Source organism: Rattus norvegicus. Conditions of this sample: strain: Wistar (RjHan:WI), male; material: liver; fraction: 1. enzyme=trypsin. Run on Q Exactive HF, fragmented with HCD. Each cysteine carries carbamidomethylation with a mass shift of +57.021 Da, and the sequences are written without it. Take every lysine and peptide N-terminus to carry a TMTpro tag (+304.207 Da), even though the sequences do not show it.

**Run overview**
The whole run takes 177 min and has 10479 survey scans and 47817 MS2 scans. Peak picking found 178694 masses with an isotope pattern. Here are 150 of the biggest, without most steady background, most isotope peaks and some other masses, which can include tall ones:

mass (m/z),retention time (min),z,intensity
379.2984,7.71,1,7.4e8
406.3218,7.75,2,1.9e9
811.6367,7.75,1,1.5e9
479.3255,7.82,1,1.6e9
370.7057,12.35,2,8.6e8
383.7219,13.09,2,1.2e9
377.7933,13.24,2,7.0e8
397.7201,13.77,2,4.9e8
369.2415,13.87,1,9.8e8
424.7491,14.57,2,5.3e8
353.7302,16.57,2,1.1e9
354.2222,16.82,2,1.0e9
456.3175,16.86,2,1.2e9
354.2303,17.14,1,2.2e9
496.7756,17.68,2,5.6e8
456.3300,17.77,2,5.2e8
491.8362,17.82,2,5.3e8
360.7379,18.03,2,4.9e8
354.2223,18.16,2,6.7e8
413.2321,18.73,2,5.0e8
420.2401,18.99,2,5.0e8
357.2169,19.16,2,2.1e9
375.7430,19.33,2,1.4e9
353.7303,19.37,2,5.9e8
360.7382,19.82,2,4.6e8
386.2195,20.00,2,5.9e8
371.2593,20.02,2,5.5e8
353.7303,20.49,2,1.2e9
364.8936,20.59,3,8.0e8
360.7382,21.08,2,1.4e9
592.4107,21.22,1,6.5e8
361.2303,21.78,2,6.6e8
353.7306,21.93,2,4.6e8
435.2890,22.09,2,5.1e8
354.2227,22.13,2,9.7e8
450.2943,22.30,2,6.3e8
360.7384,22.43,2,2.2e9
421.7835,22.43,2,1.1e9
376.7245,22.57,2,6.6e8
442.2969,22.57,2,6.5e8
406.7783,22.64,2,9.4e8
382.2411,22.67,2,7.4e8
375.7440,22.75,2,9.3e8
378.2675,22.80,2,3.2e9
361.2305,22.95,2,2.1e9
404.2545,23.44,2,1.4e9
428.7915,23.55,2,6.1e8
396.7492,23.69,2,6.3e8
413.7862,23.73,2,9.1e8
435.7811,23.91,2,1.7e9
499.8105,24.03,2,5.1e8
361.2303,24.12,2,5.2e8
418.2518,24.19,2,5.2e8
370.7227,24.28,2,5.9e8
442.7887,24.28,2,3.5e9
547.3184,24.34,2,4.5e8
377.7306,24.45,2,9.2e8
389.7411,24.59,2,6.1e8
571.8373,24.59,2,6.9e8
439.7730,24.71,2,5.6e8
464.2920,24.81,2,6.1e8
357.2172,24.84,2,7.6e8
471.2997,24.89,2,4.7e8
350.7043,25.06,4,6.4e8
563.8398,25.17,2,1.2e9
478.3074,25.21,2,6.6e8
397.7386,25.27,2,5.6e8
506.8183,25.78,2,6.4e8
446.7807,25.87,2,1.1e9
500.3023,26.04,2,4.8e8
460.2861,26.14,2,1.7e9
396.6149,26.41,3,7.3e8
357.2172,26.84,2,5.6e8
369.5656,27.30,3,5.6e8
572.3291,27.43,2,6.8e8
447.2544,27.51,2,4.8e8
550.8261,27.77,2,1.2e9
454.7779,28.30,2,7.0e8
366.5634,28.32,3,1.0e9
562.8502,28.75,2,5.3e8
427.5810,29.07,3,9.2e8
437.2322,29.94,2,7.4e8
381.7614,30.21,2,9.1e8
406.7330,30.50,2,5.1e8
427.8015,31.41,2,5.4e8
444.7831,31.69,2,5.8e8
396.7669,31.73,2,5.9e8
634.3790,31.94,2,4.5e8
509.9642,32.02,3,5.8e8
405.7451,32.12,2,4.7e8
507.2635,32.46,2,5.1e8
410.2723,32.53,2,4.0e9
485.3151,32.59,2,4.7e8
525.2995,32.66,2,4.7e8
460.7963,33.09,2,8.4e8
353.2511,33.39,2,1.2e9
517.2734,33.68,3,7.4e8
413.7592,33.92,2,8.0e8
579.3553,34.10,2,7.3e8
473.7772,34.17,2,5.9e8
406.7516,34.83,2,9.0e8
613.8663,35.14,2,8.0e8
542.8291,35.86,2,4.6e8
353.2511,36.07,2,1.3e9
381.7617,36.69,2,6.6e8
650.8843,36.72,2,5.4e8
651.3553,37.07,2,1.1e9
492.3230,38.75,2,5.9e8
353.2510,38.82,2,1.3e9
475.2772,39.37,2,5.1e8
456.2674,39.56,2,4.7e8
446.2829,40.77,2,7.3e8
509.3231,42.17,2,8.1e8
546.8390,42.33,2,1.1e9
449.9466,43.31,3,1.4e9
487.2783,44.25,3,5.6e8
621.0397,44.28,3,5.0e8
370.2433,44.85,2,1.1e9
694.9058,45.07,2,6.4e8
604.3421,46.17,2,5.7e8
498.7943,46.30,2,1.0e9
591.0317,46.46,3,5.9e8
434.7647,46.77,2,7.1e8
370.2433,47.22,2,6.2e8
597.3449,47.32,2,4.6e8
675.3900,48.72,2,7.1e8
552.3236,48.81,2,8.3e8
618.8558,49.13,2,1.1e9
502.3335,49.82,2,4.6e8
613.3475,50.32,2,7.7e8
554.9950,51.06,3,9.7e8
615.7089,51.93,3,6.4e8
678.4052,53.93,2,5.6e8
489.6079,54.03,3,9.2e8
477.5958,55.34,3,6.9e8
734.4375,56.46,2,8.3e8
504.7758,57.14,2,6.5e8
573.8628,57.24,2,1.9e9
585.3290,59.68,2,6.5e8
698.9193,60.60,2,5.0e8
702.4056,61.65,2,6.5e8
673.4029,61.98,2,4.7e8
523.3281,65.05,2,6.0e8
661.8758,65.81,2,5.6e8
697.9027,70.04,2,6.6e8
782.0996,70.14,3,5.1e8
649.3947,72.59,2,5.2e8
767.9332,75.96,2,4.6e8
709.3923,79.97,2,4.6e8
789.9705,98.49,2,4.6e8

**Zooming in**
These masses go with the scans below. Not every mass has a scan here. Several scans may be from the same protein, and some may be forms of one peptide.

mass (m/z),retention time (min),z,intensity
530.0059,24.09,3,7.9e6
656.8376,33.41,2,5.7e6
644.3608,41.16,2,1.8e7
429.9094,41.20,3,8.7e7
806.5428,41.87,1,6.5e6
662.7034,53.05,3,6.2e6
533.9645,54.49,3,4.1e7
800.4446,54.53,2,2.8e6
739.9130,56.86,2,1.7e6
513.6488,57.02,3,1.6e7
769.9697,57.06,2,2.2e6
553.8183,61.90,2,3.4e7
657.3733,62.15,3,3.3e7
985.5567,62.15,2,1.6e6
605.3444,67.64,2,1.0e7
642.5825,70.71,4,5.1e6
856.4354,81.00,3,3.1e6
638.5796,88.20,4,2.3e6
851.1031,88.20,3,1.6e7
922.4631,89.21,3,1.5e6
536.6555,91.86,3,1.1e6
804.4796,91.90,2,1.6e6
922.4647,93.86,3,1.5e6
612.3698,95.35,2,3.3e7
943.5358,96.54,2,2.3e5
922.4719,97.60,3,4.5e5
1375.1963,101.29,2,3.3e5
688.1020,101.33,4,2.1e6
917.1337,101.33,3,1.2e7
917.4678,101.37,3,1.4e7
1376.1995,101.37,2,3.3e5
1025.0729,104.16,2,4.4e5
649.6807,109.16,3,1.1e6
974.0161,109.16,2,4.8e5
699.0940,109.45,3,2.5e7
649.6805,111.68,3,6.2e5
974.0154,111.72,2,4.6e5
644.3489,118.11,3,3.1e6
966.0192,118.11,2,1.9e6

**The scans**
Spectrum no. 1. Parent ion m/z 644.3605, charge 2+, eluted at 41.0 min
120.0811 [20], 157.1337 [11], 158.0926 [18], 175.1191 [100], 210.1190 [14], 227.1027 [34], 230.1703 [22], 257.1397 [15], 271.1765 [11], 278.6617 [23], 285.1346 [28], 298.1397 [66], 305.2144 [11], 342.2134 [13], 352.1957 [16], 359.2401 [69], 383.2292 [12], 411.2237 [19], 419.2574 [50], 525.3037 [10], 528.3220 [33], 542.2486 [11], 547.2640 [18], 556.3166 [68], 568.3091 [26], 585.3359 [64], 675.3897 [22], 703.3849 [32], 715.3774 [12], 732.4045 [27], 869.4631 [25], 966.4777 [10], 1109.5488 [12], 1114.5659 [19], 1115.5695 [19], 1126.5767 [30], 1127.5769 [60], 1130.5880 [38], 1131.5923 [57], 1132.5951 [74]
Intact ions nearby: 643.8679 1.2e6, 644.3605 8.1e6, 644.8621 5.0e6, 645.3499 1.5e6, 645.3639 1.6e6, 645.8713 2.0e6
Matches:
- NHFPEALR (confidence 99%)
Fragment annotation: 175.12 y1 +R | 359.24 y3 +AL | 585.34 y5 +PE | 732.40 y6 +F | 869.46 y7 +H | 419.26 b1 +N | 556.32 b2 +H | 703.38 b3 +F | 158.09 y1-NH3 | 271.18 y2-NH3 | 342.21 y3-NH3 | 568.31 y5-NH3 | 715.38 y6-NH3 | 528.32 a2 | 675.39 a3 | 227.10 int PE | 257.14 int HF-CO | 285.13 int HF | 298.14 int PEA | 411.22 int PEAL | 120.08 Imm-F | 305.21 cleaved tag

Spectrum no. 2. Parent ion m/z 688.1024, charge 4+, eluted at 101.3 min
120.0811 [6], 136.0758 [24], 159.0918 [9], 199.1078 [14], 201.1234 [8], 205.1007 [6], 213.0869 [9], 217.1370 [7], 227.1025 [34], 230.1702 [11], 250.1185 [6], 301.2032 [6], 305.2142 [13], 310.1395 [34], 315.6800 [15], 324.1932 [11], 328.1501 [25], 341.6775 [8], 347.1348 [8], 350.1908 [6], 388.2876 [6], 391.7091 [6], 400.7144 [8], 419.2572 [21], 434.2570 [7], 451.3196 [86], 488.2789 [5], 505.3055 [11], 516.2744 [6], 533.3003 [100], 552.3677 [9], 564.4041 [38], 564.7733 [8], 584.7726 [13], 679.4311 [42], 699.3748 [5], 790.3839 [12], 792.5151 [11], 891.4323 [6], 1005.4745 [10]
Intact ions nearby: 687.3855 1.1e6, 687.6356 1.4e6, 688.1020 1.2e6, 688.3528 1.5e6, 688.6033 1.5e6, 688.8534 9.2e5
Matches:
- NNPCTNYSMLPETMIDLK (confidence 99%)
Fragment annotation: 451.32 y1 +K | 564.40 y2 +L | 679.43 y3 +D | 792.52 y4 +I | 419.26 b1 +N | 533.30 b2 +N | 790.38 b4 +PC | 891.43 b5 +T | 1005.47 b6 +N | 516.27 b2-NH3 | 505.31 a2 | 199.11 int PE-CO | 227.10 int PE | 310.14 int PET-H2O | 328.15 int PET | 136.08 Imm-Y | 305.21 cleaved tag

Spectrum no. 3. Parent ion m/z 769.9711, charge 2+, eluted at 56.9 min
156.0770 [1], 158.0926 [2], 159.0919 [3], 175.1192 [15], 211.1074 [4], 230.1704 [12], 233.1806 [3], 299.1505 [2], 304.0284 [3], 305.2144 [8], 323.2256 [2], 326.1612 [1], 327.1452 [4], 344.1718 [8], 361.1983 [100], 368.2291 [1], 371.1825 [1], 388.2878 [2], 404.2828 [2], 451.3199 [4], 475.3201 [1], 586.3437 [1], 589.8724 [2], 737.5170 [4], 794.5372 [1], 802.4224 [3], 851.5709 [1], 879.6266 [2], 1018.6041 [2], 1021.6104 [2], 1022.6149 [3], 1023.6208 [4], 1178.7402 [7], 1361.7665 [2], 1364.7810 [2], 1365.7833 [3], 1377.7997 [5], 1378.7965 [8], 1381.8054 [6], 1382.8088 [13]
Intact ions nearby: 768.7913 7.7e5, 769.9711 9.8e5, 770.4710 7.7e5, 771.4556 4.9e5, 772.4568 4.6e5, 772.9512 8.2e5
Matches:
- KGIVGDWR (confidence 98%)
Fragment annotation: 175.12 y1 +R | 361.20 y2 +W | 802.42 y7 | 737.52 b1 +K | 794.54 b2 +G | 1178.74 b6 | 589.87 b6++ | 158.09 y1-NH3 | 344.17 y2-NH3 | 879.63 a3 | 159.09 Imm-W | 305.21 cleaved tag

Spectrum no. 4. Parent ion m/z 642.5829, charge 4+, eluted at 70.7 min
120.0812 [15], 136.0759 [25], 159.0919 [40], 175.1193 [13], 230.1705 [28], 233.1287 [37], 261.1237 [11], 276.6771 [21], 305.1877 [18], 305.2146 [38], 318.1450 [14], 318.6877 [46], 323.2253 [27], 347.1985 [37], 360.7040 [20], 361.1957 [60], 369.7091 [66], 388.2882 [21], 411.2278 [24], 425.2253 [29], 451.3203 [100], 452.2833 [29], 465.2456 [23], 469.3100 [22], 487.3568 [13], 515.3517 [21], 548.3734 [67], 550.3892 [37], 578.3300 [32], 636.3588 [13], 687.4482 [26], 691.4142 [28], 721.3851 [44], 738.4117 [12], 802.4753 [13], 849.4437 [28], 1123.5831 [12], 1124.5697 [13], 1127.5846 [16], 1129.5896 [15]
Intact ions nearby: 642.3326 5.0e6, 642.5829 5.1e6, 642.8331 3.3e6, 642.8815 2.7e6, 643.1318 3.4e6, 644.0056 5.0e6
Matches:
- FM[+15.9949]EGQVPYGSWYDHVK (confidence 50%)
- something unlisted (confidence 50%)
Fragment annotation: 451.32 y1 +K | 550.39 y2 +V | 687.45 y3 +H | 802.48 y4 +D | 452.28 b1 +F | 721.39 b4-CH4SO | 849.44 b5-CH4SO | 318.15 int PYG | 120.08 Imm-F | 136.08 Imm-Y | 159.09 Imm-W | 305.21 cleaved tag

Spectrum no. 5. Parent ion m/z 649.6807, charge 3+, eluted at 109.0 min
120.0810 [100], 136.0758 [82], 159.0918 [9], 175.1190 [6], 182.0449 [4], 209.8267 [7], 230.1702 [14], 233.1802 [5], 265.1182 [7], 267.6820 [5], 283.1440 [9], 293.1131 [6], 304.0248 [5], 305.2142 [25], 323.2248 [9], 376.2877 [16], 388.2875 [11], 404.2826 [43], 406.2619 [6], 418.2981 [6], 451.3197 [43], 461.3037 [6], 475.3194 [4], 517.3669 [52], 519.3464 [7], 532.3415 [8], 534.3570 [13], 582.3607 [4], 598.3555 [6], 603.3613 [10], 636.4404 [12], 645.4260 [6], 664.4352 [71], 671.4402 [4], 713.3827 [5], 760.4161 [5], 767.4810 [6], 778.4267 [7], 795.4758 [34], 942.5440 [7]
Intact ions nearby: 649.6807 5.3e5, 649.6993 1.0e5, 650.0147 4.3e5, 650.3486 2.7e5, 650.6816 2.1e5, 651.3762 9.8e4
Matches:
- VLFMFYEDM[+15.9949]K (confidence 99%)
Fragment annotation: 451.32 y1 +K | 598.36 y2 +M[+15.9949] | 713.38 y3 +D | 404.28 b1 +V | 517.37 b2 +L | 664.44 b3 +F | 795.48 b4 +M | 942.54 b5 +F | 534.36 y2-CH4SO | 778.43 y4-CH4SO | 376.29 a1 | 636.44 a3 | 767.48 a4 | 265.12 int YE-CO | 293.11 int YE | 120.08 Imm-F | 136.08 Imm-Y | 305.21 cleaved tag

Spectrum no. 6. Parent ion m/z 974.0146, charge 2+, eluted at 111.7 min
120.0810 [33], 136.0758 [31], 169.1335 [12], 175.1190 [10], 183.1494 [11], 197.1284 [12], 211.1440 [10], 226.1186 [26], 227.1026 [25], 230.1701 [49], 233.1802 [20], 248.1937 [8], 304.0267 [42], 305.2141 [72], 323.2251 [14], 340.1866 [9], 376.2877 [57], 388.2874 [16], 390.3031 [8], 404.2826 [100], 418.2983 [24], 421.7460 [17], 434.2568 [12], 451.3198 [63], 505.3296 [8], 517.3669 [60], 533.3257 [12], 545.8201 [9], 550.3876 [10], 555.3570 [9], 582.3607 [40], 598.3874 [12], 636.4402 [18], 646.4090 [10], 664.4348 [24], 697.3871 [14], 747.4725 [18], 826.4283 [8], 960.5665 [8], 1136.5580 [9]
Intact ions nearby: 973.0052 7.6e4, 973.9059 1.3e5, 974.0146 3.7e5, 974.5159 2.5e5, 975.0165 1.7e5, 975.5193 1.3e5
Same neutral mass as scan 5, in a different charge state, but 3 min later. A modification may sit on another residue here, which would move the fragments between the two sites. Shared peaks include that scan's b1, b2, b3 and y1.
Matches:
- VLFM[+15.9949]FYEDMK (confidence 99%)
Fragment annotation: 451.32 y1 +K | 582.36 y2 +M | 697.39 y3 +D | 826.43 y4 +E | 1136.56 y6 +FY | 404.28 b1 +V | 517.37 b2 +L | 664.43 b3 +F | 747.47 b4-CH4SO | 376.29 a1 | 636.44 a3 | 120.08 Imm-F | 136.08 Imm-Y | 305.21 cleaved tag

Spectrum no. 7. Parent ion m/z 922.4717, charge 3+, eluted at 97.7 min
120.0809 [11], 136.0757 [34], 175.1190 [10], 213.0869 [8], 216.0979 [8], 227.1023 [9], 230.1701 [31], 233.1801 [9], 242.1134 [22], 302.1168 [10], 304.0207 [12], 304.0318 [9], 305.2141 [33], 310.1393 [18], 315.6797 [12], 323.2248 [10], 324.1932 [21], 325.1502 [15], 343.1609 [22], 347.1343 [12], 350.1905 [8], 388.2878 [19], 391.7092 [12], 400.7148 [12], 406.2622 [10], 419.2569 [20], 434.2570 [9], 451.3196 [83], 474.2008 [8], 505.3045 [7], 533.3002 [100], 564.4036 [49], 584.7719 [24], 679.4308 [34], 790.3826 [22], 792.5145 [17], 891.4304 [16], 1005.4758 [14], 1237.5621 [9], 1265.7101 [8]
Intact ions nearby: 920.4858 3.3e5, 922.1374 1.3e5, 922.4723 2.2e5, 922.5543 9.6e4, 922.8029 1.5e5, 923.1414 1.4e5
Matches:
- NNPCTNYSMLPETM[+15.9949]IDLK (confidence 45%)
- NNPCTNYSM[+15.9949]LPETMIDLK (confidence 45%)
The fragments leave the site open.
Fragment annotation, assuming the first: 451.32 y1 +K | 564.40 y2 +L | 679.43 y3 +D | 792.51 y4 +I | 419.26 b1 +N | 533.30 b2 +N | 790.38 b4 +PC | 891.43 b5 +T | 1005.48 b6 +N | 1237.56 b8-H2O | 505.30 a2 | 216.10 int TN | 227.10 int PE | 136.08 Imm-Y | 305.21 cleaved tag

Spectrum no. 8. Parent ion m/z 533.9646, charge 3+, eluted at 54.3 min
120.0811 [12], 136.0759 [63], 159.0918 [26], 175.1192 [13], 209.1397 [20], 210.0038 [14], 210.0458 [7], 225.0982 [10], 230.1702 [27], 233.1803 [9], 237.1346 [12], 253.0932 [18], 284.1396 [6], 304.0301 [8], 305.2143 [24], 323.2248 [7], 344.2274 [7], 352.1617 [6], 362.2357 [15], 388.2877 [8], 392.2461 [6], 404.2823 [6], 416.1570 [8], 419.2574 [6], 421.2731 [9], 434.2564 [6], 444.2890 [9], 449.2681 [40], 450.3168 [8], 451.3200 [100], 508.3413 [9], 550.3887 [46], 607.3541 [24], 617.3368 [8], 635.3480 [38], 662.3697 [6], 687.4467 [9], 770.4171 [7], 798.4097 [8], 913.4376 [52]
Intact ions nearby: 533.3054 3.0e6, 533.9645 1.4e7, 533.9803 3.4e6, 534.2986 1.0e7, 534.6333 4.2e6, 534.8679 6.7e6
Matches:
- GSWYDHVK (confidence 99%)
Fragment annotation: 451.32 y1 +K | 550.39 y2 +V | 687.45 y3 +H | 344.23 y3++ | 362.24 b1 +G | 449.27 b2 +S | 635.35 b3 +W | 798.41 b4 +Y | 913.44 b5 +D | 617.34 b3-H2O | 421.27 a2 | 607.35 a3 | 770.42 a4 | 209.14 int HV-CO | 225.10 int DH-CO | 237.13 int HV | 253.09 int DH | 352.16 int DHV | 416.16 int YDH | 136.08 Imm-Y | 159.09 Imm-W | 305.21 cleaved tag

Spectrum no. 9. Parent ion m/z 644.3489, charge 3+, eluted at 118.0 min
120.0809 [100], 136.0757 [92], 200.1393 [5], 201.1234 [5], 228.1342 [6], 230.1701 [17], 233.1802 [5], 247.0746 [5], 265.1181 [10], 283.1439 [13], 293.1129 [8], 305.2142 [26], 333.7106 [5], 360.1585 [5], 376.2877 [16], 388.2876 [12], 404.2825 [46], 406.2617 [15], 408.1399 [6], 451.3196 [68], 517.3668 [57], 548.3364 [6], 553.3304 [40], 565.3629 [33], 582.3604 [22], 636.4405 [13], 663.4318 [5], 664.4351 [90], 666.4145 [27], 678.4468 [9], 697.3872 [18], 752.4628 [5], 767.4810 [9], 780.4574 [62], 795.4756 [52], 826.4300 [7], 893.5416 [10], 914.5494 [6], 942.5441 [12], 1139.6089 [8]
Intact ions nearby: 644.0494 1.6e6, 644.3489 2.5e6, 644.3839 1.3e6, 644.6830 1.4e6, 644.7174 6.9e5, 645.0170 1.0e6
Relative to scan 6, the neutral mass is about 15.99 Da lighter. The peaks in common include scan 6's b1, b2, b3, y1, y2, y3 and y4.
Matches:
- VLFMFYEDMK (confidence 99%)
Fragment annotation: 451.32 y1 +K | 582.36 y2 +M | 697.39 y3 +D | 826.43 y4 +E | 404.28 b1 +V | 517.37 b2 +L | 664.44 b3 +F | 795.48 b4 +M | 942.54 b5 +F | 376.29 a1 | 636.44 a3 | 767.48 a4 | 914.55 a5 | 247.07 int DM | 265.12 int YE-CO | 293.11 int YE | 408.14 int YED | 120.08 Imm-F | 136.08 Imm-Y | 305.21 cleaved tag
Probably mixed in: TFLNLMDLLNK (3+, m/z 644.05): 553.33 b2 | 565.36 y2 | 666.41 b3 | 678.45 y3 | 780.46 b4 | 893.54 b5 | 1139.61 b7

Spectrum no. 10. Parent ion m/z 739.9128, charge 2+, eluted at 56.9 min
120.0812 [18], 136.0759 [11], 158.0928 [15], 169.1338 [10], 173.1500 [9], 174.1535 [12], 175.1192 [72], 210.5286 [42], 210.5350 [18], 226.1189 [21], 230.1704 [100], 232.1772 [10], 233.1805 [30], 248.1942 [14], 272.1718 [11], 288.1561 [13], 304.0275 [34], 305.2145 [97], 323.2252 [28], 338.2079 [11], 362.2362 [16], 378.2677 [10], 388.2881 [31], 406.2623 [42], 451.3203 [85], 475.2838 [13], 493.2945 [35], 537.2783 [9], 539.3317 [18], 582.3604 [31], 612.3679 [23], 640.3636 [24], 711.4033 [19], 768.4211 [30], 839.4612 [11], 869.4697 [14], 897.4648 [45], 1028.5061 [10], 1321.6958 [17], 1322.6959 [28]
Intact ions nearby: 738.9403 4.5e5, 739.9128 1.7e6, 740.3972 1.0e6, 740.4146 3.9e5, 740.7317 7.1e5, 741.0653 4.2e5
Matches:
- TSFQEMK (confidence 99%)
Fragment annotation: 451.32 y1 +K | 582.36 y2 +M | 711.40 y3 +E | 839.46 y4 +Q | 406.26 b1 +T | 493.29 b2 +S | 640.36 b3 +F | 768.42 b4 +Q | 897.46 b5 +E | 1028.51 b6 +M | 475.28 b2-H2O | 378.27 a1 | 612.37 a3 | 869.47 a5 | 120.08 Imm-F | 305.21 cleaved tag

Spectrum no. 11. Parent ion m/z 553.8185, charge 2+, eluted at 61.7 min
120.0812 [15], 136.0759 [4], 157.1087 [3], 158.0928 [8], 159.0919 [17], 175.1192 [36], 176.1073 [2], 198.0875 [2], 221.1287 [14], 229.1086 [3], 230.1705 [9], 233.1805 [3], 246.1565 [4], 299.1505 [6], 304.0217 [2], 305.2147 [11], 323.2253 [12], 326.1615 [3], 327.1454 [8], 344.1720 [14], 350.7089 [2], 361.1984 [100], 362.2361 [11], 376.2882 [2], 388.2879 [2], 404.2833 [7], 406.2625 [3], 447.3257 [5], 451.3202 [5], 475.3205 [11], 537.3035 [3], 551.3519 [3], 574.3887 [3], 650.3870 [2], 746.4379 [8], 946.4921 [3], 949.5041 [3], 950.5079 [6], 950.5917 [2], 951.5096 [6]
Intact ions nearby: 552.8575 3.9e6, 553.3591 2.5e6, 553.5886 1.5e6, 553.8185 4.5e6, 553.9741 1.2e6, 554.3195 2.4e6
Against scan 3, the neutral mass is about 432.31 Da lighter. Shared peaks include scan 3's y1 and y2. Shifted by that mass: scan 3's b2 to 362.24 (b1 here), b6 to 746.44 (b5 here).
Matches:
- GIVGDWR (confidence 95%)
Fragment annotation: 175.12 y1 +R | 361.20 y2 +W | 362.24 b1 +G | 475.32 b2 +I | 574.39 b3 +V | 746.44 b5 +GD | 157.11 y1-H2O | 158.09 y1-NH3 | 344.17 y2-NH3 | 447.33 a2 | 159.09 Imm-W | 305.21 cleaved tag

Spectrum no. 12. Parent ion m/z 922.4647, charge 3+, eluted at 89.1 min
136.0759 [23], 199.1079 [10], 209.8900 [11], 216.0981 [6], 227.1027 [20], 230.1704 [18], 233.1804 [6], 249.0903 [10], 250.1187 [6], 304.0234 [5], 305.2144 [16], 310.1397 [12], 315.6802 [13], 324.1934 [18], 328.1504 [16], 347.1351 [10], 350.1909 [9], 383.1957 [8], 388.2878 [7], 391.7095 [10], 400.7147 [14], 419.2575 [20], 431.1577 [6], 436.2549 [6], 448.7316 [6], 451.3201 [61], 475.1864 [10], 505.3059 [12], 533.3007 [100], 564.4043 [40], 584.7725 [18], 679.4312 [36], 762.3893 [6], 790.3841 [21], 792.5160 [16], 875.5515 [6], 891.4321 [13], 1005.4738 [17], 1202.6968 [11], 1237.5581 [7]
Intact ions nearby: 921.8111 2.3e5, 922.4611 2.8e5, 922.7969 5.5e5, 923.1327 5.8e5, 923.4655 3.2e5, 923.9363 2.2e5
Against scan 2, this peptide measures about 15.99 Da heavier. Shared peaks include scan 2's b2, b4, b5, b6, y1, y2, y3 and y4.
Matches:
- NNPCTNYSM[+15.9949]LPETMIDLK (confidence 55%)
- NNPCTNYSMLPETM[+15.9949]IDLK (confidence 45%)
The fragments leave the site open.
Fragment annotation, assuming the first: 451.32 y1 +K | 564.40 y2 +L | 679.43 y3 +D | 792.52 y4 +I | 419.26 b1 +N | 533.30 b2 +N | 790.38 b4 +PC | 891.43 b5 +T | 1005.47 b6 +N | 1237.56 b8-H2O | 505.31 a2 | 762.39 a4 | 199.11 int PE-CO | 216.10 int TN | 227.10 int PE | 310.14 int PET-H2O | 328.15 int PET | 136.08 Imm-Y | 305.21 cleaved tag

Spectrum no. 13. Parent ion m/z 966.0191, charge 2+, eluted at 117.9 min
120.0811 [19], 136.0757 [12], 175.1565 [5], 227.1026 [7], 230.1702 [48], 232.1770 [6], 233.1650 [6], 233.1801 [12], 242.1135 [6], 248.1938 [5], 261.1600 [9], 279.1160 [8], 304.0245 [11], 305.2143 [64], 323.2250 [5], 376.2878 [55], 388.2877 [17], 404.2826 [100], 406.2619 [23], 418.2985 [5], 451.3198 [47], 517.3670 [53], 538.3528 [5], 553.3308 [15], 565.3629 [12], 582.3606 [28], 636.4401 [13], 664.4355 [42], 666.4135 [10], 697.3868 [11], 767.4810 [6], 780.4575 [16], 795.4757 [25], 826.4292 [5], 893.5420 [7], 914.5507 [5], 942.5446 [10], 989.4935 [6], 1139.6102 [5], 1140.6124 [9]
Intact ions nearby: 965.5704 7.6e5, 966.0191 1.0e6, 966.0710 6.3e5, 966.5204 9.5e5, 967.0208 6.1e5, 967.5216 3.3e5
The same neutral mass as scan 9, at another charge and at about the same time. Recurring here: scan 9's b2, b3, b4, b5, y1, y2, y3 and y4.
Matches:
- VLFMFYEDMK (confidence 99%)
Fragment annotation: 451.32 y1 +K | 582.36 y2 +M | 697.39 y3 +D | 826.43 y4 +E | 989.49 y5 +Y | 404.28 b1 +V | 517.37 b2 +L | 664.44 b3 +F | 795.48 b4 +M | 942.54 b5 +F | 376.29 a1 | 636.44 a3 | 767.48 a4 | 914.55 a5 | 233.17 int LF-CO | 261.16 int LF | 279.12 int FM | 120.08 Imm-F | 136.08 Imm-Y | 305.21 cleaved tag
Probably mixed in: TFLNLMDLLNK (2+, m/z 965.57): 553.33 b2 | 565.36 y2 | 666.41 b3 | 780.46 b4 | 893.54 b5 | 1139.61 b7

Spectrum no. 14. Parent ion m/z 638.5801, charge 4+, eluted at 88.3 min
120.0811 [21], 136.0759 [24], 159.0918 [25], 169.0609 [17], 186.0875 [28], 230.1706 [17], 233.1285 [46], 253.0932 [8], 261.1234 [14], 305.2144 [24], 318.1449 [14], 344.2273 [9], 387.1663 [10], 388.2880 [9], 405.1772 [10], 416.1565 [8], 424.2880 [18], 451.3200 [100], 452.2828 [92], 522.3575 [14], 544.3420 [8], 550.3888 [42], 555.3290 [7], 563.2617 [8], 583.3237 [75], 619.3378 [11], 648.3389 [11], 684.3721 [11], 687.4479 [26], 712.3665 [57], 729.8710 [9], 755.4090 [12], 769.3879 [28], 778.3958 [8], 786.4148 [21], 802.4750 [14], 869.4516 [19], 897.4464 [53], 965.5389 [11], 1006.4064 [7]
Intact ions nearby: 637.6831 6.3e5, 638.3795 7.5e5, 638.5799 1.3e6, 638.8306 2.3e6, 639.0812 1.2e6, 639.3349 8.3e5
Against scan 8, this peptide measures about 951.42 Da heavier. Shared peaks include that scan's y1, y2, y3 and y3++.
Matches:
- FMEGQVPYGSWYDHVK (confidence 99%)
Fragment annotation: 451.32 y1 +K | 550.39 y2 +V | 687.45 y3 +H | 344.23 y3++ | 802.48 y4 +D | 965.54 y5 +Y | 648.34 y8++ +GSW | 729.87 y9++ +Y | 778.40 y10++ +P | 452.28 b1 +F | 583.32 b2 +M | 712.37 b3 +E | 769.39 b4 +G | 897.45 b5 +Q | 424.29 a1 | 555.33 a2 | 684.37 a3 | 869.45 a5 | 186.09 int GQ | 233.13 int PY-CO | 253.09 int DH | 261.12 int PY | 318.14 int PYG | 405.18 int PYGS | 416.16 int YDH | 120.08 Imm-F | 136.08 Imm-Y | 159.09 Imm-W | 305.21 cleaved tag

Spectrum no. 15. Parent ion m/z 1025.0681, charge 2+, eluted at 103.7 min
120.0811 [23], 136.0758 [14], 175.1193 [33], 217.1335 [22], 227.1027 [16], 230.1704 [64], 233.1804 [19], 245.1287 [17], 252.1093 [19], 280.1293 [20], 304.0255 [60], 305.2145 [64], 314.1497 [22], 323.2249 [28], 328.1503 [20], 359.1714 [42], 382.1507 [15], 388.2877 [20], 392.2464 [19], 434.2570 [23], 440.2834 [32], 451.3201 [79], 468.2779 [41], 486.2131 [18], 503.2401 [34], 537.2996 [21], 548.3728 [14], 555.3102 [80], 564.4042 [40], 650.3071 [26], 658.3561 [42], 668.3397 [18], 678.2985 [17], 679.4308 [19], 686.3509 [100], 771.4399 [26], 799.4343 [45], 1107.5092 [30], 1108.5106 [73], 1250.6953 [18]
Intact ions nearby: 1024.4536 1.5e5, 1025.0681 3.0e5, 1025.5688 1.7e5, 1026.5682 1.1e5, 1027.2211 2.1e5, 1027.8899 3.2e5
Relative to scan 2, the neutral mass is about 700.26 Da lighter. The peaks in common include scan 2's y1, y2 and y3.
Matches:
- YSMLPETMIDLK (confidence 99%)
Fragment annotation: 451.32 y1 +K | 564.40 y2 +L | 679.43 y3 +D | 1250.70 y8 | 468.28 b1 +Y | 555.31 b2 +S | 686.35 b3 +M | 799.43 b4 +L | 537.30 b2-H2O | 668.34 b3-H2O | 440.28 a1 | 658.36 a3 | 771.44 a4 | 227.10 int PE | 328.15 int PET | 136.08 Imm-Y | 305.21 cleaved tag

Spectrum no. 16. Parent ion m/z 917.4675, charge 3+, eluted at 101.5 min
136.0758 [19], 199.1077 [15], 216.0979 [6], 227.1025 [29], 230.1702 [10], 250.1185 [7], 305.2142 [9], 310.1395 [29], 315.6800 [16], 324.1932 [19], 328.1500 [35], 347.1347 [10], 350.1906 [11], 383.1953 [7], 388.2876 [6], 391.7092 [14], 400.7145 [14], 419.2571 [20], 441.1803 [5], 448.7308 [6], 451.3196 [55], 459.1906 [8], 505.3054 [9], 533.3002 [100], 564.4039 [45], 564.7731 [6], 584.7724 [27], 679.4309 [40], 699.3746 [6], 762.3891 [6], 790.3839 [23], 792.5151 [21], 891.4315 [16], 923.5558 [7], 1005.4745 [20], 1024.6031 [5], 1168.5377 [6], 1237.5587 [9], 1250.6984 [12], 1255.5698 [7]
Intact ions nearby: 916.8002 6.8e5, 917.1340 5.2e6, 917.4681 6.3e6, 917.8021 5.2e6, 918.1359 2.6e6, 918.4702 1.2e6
Matches:
- NNPCTNYSMLPETMIDLK at M+1 (confidence 99%)
Fragment annotation: 451.32 y1 +K | 564.40 y2 +L | 679.43 y3 +D | 792.52 y4 +I | 923.56 y5 +M | 1024.60 y6 +T | 1250.70 y8 +PE | 419.26 b1 +N | 533.30 b2 +N | 790.38 b4 +PC | 891.43 b5 +T | 1005.47 b6 +N | 1168.54 b7 +Y | 1255.57 b8 +S | 1237.56 b8-H2O | 505.31 a2 | 762.39 a4 | 199.11 int PE-CO | 216.10 int TN | 227.10 int PE | 310.14 int PET-H2O | 328.15 int PET | 459.19 int PETM | 136.08 Imm-Y | 305.21 cleaved tag

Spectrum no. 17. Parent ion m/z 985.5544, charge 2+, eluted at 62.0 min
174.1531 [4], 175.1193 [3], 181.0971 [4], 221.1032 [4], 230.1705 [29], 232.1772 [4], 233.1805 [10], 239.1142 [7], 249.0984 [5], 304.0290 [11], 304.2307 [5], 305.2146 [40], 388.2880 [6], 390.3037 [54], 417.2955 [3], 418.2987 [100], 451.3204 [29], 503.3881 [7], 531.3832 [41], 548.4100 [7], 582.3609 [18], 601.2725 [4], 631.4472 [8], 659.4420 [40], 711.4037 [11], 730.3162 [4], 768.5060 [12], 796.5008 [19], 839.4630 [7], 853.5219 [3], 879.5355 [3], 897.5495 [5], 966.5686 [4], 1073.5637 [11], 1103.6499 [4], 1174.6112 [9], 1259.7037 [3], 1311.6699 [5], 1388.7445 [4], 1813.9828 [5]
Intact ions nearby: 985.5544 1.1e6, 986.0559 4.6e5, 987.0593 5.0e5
Compared with scan 10, the neutral mass is about 491.28 Da heavier. The peaks in common include scan 10's y1, y2, y3 and y4. Shifted by that mass: that scan's b1 to 897.55 (b5 here), b4 to 1259.70 (b8 here), b5 to 1388.74 (b9 here).
Matches:
- IIQHTSFQEMK (confidence 99%)
Fragment annotation: 451.32 y1 +K | 582.36 y2 +M | 711.40 y3 +E | 839.46 y4 +Q | 1073.56 y6 +SF | 1174.61 y7 +T | 1311.67 y8 +H | 418.30 b1 +I | 531.38 b2 +I | 659.44 b3 +Q | 796.50 b4 +H | 897.55 b5 +T | 1259.70 b8 +SFQ | 1388.74 b9 +E | 879.54 b5-H2O | 966.57 b6-H2O | 390.30 a1 | 503.39 a2 | 631.45 a3 | 768.51 a4 | 221.10 int HT-H2O | 239.11 int HT | 305.21 cleaved tag

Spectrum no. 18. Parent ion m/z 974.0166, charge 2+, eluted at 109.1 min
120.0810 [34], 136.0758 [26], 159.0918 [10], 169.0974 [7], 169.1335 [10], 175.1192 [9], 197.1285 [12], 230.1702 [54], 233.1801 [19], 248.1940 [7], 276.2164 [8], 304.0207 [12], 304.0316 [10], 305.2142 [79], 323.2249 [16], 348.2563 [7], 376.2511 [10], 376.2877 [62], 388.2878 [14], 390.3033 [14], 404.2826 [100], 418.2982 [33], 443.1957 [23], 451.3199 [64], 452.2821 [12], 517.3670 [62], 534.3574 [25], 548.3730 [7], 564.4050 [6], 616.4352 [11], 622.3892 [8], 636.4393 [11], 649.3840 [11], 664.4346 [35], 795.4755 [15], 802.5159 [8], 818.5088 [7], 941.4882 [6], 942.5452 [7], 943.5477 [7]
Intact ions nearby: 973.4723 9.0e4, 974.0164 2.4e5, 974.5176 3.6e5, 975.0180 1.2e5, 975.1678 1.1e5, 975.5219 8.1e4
The same neutral mass as scan 5, in a different charge state and at about the same time. Shared peaks include scan 5's b1, b2, b3, b4, b5 and y1.
Matches:
- VLFMFYEDM[+15.9949]K (confidence 99%)
Fragment annotation: 451.32 y1 +K | 404.28 b1 +V | 517.37 b2 +L | 664.43 b3 +F | 795.48 b4 +M | 942.55 b5 +F | 534.36 y2-CH4SO | 649.38 y3-CH4SO | 941.49 y5-CH4SO | 376.29 a1 | 636.44 a3 | 120.08 Imm-F | 136.08 Imm-Y | 305.21 cleaved tag | 943.55 b5 isotope

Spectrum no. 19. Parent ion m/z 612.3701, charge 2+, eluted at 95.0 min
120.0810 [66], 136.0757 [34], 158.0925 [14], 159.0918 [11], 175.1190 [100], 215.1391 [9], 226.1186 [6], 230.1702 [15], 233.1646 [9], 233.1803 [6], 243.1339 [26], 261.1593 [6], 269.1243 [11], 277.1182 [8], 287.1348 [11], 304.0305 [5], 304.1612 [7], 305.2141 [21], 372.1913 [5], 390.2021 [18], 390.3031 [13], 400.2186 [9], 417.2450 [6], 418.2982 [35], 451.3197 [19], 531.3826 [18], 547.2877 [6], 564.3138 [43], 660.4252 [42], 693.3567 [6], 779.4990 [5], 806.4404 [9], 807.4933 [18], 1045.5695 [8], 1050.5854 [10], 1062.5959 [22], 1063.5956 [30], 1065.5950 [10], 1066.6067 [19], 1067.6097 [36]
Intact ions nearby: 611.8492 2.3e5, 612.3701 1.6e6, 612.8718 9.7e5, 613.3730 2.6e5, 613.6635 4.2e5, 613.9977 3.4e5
Matches:
- LIEFLER (confidence 99%)
Fragment annotation: 175.12 y1 +R | 304.16 y2 +E | 417.25 y3 +L | 564.31 y4 +F | 693.36 y5 +E | 806.44 y6 +I | 418.30 b1 +L | 531.38 b2 +I | 660.43 b3 +E | 807.49 b4 +F | 158.09 y1-NH3 | 287.13 y2-NH3 | 400.22 y3-NH3 | 547.29 y4-NH3 | 390.30 a1 | 779.50 a4 | 215.14 int IE-CO | 233.16 int FL-CO | 243.13 int IE | 261.16 int FL | 277.12 int EF | 372.19 int IEF-H2O | 390.20 int IEF | 120.08 Imm-F | 305.21 cleaved tag

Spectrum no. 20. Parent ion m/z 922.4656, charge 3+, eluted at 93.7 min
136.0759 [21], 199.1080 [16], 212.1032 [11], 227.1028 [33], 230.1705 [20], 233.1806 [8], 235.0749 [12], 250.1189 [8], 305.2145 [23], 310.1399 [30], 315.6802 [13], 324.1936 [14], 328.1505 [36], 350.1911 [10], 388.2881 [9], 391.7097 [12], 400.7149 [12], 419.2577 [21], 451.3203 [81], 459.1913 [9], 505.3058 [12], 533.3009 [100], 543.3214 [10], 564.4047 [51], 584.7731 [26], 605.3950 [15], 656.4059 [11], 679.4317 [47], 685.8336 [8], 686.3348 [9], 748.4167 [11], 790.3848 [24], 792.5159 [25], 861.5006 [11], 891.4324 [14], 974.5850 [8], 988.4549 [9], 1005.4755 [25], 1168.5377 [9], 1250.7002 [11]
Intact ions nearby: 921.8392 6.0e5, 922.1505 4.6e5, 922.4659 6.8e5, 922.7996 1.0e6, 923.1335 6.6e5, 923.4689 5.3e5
Compared with scan 2, the neutral mass is about 15.99 Da heavier. Recurring here: that scan's b2, b4, b5, b6, y1, y2, y3 and y4.
Matches:
- NNPCTNYSM[+15.9949]LPETMIDLK (confidence 95%)
Fragment annotation: 451.32 y1 +K | 564.40 y2 +L | 679.43 y3 +D | 792.52 y4 +I | 1250.70 y8 | 419.26 b1 +N | 533.30 b2 +N | 790.38 b4 +PC | 891.43 b5 +T | 1005.48 b6 +N | 1168.54 b7 +Y | 988.45 b6-NH3 | 505.31 a2 | 199.11 int PE-CO | 212.10 int NP | 227.10 int PE | 235.07 int SM[+15.9949] | 310.14 int PET-H2O | 328.15 int PET | 459.19 int PETM | 136.08 Imm-Y | 305.21 cleaved tag

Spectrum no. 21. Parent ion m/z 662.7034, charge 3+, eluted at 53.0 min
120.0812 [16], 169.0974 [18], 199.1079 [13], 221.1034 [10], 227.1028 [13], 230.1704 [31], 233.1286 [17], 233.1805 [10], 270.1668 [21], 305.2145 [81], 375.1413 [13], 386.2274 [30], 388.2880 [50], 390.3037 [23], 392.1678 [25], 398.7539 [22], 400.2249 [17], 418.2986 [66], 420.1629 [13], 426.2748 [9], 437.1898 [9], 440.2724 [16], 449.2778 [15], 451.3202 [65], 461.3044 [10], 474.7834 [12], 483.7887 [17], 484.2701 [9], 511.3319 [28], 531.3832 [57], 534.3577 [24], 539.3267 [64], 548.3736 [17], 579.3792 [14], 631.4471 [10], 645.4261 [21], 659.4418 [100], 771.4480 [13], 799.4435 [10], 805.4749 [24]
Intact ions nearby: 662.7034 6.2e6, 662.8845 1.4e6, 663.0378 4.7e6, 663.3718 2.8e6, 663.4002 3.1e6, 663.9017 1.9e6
Compared with scan 17, the neutral mass is about 15.99 Da heavier. The peaks in common include that scan's b1, b2, b3 and y1.
Matches:
- IIQHTSFQEM[+15.9949]K (confidence 99%)
Fragment annotation: 451.32 y1 +K | 418.30 b1 +I | 531.38 b2 +I | 659.44 b3 +Q | 398.75 b4++ +H | 449.28 b5++ +T | 534.36 y2-CH4SO | 440.27 b5-H2O++ | 483.79 b6-H2O++ | 390.30 a1 | 631.45 a3 | 120.08 Imm-F | 305.21 cleaved tag

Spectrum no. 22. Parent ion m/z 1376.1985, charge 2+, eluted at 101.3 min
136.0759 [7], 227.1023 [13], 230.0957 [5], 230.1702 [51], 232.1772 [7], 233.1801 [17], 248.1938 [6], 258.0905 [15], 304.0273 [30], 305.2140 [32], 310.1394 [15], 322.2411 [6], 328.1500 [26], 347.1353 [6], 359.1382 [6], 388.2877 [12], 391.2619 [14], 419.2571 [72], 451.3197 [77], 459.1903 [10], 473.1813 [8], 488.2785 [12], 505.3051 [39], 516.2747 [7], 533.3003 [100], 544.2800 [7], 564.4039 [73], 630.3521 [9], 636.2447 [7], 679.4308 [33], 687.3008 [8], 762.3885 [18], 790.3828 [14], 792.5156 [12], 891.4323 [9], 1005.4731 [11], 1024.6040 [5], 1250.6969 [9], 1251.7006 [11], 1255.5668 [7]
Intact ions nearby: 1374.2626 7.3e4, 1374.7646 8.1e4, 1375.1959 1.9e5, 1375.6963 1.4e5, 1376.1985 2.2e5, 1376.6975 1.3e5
Matches:
- NNPCTNYSMLPETMIDLK at M+2 (confidence 99%)
Fragment annotation: 451.32 y1 +K | 564.40 y2 +L | 679.43 y3 +D | 792.52 y4 +I | 1024.60 y6 +TM | 1250.70 y8 +PE | 419.26 b1 +N | 533.30 b2 +N | 630.35 b3 +P | 790.38 b4 +C | 891.43 b5 +T | 1005.47 b6 +N | 1255.57 b8 +YS | 516.27 b2-NH3 | 391.26 a1 | 505.31 a2 | 762.39 a4 | 227.10 int PE | 230.10 int PC-CO | 258.09 int PC | 310.14 int PET-H2O | 328.15 int PET | 359.14 int PCT | 459.19 int PETM | 473.18 int NPCT | 636.24 int PCTNY | 687.30 int PETMID | 136.08 Imm-Y | 305.21 cleaved tag | 1251.70 y8 isotope

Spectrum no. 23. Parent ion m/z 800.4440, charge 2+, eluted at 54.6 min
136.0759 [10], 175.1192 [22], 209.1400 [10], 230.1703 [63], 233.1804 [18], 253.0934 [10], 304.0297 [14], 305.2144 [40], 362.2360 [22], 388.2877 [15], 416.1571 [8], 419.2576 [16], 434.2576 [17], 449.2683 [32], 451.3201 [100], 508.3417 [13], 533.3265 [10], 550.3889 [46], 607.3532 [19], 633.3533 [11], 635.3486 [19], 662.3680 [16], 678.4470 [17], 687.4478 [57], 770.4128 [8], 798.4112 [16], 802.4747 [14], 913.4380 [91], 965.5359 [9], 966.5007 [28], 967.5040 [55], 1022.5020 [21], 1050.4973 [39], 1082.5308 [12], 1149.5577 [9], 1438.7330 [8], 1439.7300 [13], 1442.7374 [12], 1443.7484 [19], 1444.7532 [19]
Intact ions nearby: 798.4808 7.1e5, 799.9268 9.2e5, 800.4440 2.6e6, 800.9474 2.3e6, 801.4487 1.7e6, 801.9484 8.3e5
The same neutral mass as scan 8, in a different charge state and at about the same time. Shared peaks include scan 8's b1, b2, b3, b4, b5, y1, y2 and y3.
Matches:
- GSWYDHVK (confidence 99%)
Fragment annotation: 451.32 y1 +K | 550.39 y2 +V | 687.45 y3 +H | 802.47 y4 +D | 965.54 y5 +Y | 362.24 b1 +G | 449.27 b2 +S | 635.35 b3 +W | 798.41 b4 +Y | 913.44 b5 +D | 1050.50 b6 +H | 1149.56 b7 +V | 607.35 a3 | 770.41 a4 | 1022.50 a6 | 253.09 int DH | 416.16 int YDH | 136.08 Imm-Y | 305.21 cleaved tag

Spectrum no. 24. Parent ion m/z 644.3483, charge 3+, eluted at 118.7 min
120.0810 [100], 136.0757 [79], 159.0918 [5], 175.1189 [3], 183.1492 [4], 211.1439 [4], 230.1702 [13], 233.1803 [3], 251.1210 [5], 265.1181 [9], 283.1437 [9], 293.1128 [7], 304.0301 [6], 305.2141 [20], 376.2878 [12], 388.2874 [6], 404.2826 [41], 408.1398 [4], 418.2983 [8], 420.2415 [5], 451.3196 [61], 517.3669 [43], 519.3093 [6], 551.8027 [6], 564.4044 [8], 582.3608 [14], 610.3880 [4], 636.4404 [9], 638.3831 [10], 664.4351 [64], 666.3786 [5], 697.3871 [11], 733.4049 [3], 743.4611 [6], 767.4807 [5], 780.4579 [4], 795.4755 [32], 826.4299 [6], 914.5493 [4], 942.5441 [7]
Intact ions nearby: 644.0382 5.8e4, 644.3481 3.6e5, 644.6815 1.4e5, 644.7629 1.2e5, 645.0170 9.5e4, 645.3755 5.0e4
The same neutral mass as scan 13, at another charge. Recurring here: scan 13's b2, b3, b4, b5, y1, y2, y3 and y4.
Matches:
- VLFMFYEDMK (confidence 99%)
Fragment annotation: 451.32 y1 +K | 582.36 y2 +M | 697.39 y3 +D | 826.43 y4 +E | 404.28 b1 +V | 517.37 b2 +L | 664.44 b3 +F | 795.48 b4 +M | 942.54 b5 +F | 376.29 a1 | 636.44 a3 | 767.48 a4 | 914.55 a5 | 265.12 int YE-CO | 293.11 int YE | 408.14 int YED | 120.08 Imm-F | 136.08 Imm-Y | 305.21 cleaved tag

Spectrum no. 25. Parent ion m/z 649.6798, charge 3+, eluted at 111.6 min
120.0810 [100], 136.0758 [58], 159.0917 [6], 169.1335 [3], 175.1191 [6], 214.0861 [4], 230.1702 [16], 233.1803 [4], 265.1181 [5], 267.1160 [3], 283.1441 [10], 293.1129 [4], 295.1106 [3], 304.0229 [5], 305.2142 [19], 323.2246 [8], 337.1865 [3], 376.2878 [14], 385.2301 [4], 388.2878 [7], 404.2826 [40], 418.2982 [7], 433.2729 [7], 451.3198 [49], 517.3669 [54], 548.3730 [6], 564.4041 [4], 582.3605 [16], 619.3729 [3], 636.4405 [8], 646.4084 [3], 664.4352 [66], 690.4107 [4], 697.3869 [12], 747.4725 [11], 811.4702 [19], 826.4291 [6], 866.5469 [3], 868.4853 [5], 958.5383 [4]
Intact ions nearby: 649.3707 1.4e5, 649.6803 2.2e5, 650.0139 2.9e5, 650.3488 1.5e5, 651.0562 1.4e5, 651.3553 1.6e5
The same neutral mass as scan 18, in a different charge state, but 2 min later. A modification may sit on another residue here, which would move the fragments between the two sites. Recurring here: that scan's b1, b2, b3 and y1.
Matches:
- VLFM[+15.9949]FYEDMK (confidence 99%)
Fragment annotation: 451.32 y1 +K | 582.36 y2 +M | 697.39 y3 +D | 826.43 y4 +E | 404.28 b1 +V | 517.37 b2 +L | 664.44 b3 +F | 811.47 b4 +M[+15.9949] | 958.54 b5 +F | 747.47 b4-CH4SO | 376.29 a1 | 636.44 a3 | 265.12 int YE-CO | 267.12 int FM[+15.9949]-CO | 293.11 int YE | 295.11 int FM[+15.9949] | 120.08 Imm-F | 136.08 Imm-Y | 305.21 cleaved tag

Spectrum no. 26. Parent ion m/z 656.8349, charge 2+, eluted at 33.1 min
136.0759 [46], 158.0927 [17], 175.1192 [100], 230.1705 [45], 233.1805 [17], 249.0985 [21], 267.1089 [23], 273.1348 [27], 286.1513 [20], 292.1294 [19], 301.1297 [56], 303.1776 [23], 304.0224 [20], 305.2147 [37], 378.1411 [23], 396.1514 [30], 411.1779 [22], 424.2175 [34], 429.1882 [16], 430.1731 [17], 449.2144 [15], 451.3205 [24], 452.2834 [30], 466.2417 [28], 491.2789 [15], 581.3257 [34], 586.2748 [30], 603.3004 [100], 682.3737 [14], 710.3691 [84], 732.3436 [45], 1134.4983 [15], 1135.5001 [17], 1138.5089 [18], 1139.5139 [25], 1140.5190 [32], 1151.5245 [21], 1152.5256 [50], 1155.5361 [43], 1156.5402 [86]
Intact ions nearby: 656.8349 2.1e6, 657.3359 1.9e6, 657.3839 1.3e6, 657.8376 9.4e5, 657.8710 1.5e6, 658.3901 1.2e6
Matches:
- FEEHYQR (confidence 99%)
Fragment annotation: 175.12 y1 +R | 303.18 y2 +Q | 466.24 y3 +Y | 603.30 y4 +H | 732.34 y5 +E | 452.28 b1 +F | 581.33 b2 +E | 710.37 b3 +E | 424.22 b4++ +H | 158.09 y1-NH3 | 286.15 y2-NH3 | 449.21 y3-NH3 | 586.27 y4-NH3 | 682.37 a3 | 249.10 int EH-H2O | 267.11 int EH | 273.13 int HY-CO | 292.13 int YQ | 301.13 int HY | 378.14 int EEH-H2O | 396.15 int EEH | 429.19 int HYQ | 430.17 int EHY | 136.08 Imm-Y | 305.21 cleaved tag

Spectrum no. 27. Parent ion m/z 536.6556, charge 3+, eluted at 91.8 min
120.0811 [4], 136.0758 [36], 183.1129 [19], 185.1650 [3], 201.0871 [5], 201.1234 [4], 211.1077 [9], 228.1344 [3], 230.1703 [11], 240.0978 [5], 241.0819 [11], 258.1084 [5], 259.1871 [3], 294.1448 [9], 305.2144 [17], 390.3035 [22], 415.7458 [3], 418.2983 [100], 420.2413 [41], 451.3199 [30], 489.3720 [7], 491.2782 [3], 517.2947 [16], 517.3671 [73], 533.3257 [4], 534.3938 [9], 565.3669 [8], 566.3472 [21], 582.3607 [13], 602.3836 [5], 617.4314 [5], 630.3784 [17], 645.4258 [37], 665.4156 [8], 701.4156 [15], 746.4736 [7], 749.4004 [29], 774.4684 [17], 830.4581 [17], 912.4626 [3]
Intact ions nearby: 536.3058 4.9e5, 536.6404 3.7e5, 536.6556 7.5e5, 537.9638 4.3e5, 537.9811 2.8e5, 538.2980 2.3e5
Matches:
- DPLAELVDK (confidence 99%)
Fragment annotation: 451.32 y1 +K | 566.35 y2 +D | 665.42 y3 +V | 420.24 b1 +D | 517.29 b2 +P | 630.38 b3 +L | 701.42 b4 +A | 830.46 b5 +E | 602.38 a3 | 305.21 cleaved tag

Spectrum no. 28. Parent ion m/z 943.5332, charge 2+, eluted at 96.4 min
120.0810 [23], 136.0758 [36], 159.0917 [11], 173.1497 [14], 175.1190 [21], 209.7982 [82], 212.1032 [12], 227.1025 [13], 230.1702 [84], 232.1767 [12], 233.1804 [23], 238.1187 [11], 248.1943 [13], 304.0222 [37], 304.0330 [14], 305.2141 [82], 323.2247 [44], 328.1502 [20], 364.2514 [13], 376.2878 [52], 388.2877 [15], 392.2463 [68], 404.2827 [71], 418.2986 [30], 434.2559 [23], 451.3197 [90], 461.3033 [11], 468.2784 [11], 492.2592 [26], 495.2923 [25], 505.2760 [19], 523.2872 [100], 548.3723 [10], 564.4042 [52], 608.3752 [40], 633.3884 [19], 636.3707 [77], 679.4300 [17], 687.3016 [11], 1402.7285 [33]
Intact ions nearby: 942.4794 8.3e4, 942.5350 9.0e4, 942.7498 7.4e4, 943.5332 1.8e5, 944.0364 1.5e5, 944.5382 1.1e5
Against scan 15, this peptide measures about 163.07 Da lighter. Recurring here: scan 15's y1, y2 and y3. Moved by the same mass: scan 15's b2 to 392.25 (b1 here), b3 to 523.29 (b2 here), b4 to 636.37 (b3 here).
Matches:
- SMLPETMIDLK (confidence 99%)
Fragment annotation: 451.32 y1 +K | 564.40 y2 +L | 679.43 y3 +D | 392.25 b1 +S | 523.29 b2 +M | 636.37 b3 +L | 505.28 b2-H2O | 364.25 a1 | 495.29 a2 | 608.38 a3 | 328.15 int PET | 687.30 int PETMID | 305.21 cleaved tag

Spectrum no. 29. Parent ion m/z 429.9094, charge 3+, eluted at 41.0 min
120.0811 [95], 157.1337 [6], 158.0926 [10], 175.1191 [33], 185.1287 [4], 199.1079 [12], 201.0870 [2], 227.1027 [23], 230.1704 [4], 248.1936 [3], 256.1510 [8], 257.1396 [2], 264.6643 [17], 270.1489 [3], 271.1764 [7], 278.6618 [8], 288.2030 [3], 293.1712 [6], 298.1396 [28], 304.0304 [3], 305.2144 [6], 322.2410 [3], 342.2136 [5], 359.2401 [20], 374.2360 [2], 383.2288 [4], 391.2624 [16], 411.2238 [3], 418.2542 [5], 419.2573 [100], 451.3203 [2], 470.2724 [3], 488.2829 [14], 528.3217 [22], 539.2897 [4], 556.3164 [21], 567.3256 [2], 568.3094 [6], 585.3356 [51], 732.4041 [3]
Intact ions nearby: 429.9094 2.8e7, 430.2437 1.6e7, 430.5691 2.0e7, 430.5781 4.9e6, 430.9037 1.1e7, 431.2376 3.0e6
The same neutral mass as scan 1, at another charge and at about the same time. Shared peaks include that scan's b1, b2, y1, y3, y5 and y6.
Matches:
- NHFPEALR (confidence 99%)
Fragment annotation: 175.12 y1 +R | 288.20 y2 +L | 359.24 y3 +A | 488.28 y4 +E | 585.34 y5 +P | 293.17 y5++ | 732.40 y6 +F | 419.26 b1 +N | 556.32 b2 +H | 278.66 b2++ | 158.09 y1-NH3 | 271.18 y2-NH3 | 342.21 y3-NH3 | 470.27 y4-H2O | 567.33 y5-H2O | 568.31 y5-NH3 | 539.29 b2-NH3 | 270.15 b2-NH3++ | 391.26 a1 | 528.32 a2 | 157.13 int AL-CO | 185.13 int AL | 199.11 int PE-CO | 201.09 int EA | 227.10 int PE | 298.14 int PEA | 411.22 int PEAL | 120.08 Imm-F | 305.21 cleaved tag

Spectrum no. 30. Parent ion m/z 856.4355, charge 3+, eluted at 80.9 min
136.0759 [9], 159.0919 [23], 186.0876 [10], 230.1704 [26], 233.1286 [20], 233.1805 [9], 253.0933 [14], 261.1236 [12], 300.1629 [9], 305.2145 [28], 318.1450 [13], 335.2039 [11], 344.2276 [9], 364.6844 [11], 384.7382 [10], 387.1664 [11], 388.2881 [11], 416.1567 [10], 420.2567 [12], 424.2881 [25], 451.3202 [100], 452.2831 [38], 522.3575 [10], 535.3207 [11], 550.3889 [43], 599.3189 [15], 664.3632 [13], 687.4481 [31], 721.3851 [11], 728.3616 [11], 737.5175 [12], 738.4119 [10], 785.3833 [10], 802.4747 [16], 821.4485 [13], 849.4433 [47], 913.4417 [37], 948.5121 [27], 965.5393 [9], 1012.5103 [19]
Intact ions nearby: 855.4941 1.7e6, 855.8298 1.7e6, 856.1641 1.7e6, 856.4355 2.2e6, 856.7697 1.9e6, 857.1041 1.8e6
Compared with scan 14, this peptide measures about 15.99 Da heavier. The peaks in common include that scan's b1, y1, y2, y3, y3++, y4 and y5. Shifted by that mass: scan 14's b2 to 599.32, b3 to 728.36, b4 to 785.38, b5 to 913.44.
Matches:
- FM[+15.9949]EGQVPYGSWYDHVK (confidence 99%)
Fragment annotation: 451.32 y1 +K | 550.39 y2 +V | 687.45 y3 +H | 344.23 y3++ | 802.47 y4 +D | 965.54 y5 +Y | 452.28 b1 +F | 599.32 b2 +M[+15.9949] | 728.36 b3 +E | 785.38 b4 +G | 913.44 b5 +Q | 1012.51 b6 +V | 948.51 y5-NH3 | 535.32 b2-CH4SO | 664.36 b3-CH4SO | 721.39 b4-CH4SO | 849.44 b5-CH4SO | 424.29 a1 | 186.09 int GQ | 233.13 int PY-CO | 253.09 int DH | 261.12 int PY | 318.15 int PYG | 416.16 int YDH | 136.08 Imm-Y | 159.09 Imm-W | 305.21 cleaved tag

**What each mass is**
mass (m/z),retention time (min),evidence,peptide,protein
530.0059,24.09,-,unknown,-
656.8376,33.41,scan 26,FEEHYQR,Sult1e1
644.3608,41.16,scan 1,NHFPEALR,Sult1e1
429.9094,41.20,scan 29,NHFPEALR,Sult1e1
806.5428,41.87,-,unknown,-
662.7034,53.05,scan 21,IIQHTSFQEM[+15.9949]K,Sult1e1
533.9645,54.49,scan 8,GSWYDHVK,Sult1e1 (or a close relative)
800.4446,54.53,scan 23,GSWYDHVK,Sult1e1 (or a close relative)
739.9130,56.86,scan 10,TSFQEMK,Sult1e1
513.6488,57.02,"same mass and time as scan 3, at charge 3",KGIVGDWR,Sult1e1
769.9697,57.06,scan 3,KGIVGDWR,Sult1e1
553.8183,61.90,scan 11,GIVGDWR,Sult1e1
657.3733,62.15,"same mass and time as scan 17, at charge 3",IIQHTSFQEMK,Sult1e1
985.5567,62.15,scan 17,IIQHTSFQEMK,Sult1e1
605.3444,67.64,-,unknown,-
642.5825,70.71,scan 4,FM[+15.9949]EGQVPYGSWYDHVK (only a guess),"Sult1e1, if the peptide is right"
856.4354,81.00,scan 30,FM[+15.9949]EGQVPYGSWYDHVK,Sult1e1
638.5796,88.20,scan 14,FMEGQVPYGSWYDHVK,Sult1e1
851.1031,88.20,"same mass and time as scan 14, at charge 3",FMEGQVPYGSWYDHVK,Sult1e1
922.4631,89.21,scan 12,NNPCTNYSM[+15.9949]LPETMIDLK (site uncertain),Sult1e1
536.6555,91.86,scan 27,DPLAELVDK,Sult1e1
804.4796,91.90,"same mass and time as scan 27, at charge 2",DPLAELVDK,Sult1e1
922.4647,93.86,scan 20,NNPCTNYSM[+15.9949]LPETMIDLK,Sult1e1
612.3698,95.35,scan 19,LIEFLER,Sult1e1
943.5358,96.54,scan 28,SMLPETMIDLK,Sult1e1
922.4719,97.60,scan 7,NNPCTNYSMLPETM[+15.9949]IDLK (site uncertain),Sult1e1
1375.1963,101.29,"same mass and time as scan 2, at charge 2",NNPCTNYSMLPETMIDLK,Sult1e1
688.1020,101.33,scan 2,NNPCTNYSMLPETMIDLK,Sult1e1
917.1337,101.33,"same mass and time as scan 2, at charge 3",NNPCTNYSMLPETMIDLK,Sult1e1
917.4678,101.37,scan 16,NNPCTNYSMLPETMIDLK at M+1,Sult1e1
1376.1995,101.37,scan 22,NNPCTNYSMLPETMIDLK at M+2,Sult1e1
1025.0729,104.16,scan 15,YSMLPETMIDLK,Sult1e1
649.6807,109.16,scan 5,VLFMFYEDM[+15.9949]K,Sult1e1
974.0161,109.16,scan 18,VLFMFYEDM[+15.9949]K,Sult1e1
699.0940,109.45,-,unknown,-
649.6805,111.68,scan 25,VLFM[+15.9949]FYEDMK,Sult1e1
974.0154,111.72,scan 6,VLFM[+15.9949]FYEDMK,Sult1e1
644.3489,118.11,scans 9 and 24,VLFMFYEDMK,Sult1e1
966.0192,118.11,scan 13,VLFMFYEDMK,Sult1e1

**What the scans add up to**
- Scans 1, 2, 3, 5, 6, 7, 8, 9, 10, 11, 12, 13, 14, 15, 16, 17, 18, 19, 20, 21, 22, 23, 24, 25, 26, 27, 28, 29 and 30: 14 peptides of Sulfotransferase 1E1 (Sult1e1, P52844). These scans cover residues 162-177, 188-197, 207-251, 258-273 and 276-282 of its 295 residues. 1 of the peptides could also come from a close relative. Scan 4 may belong here too.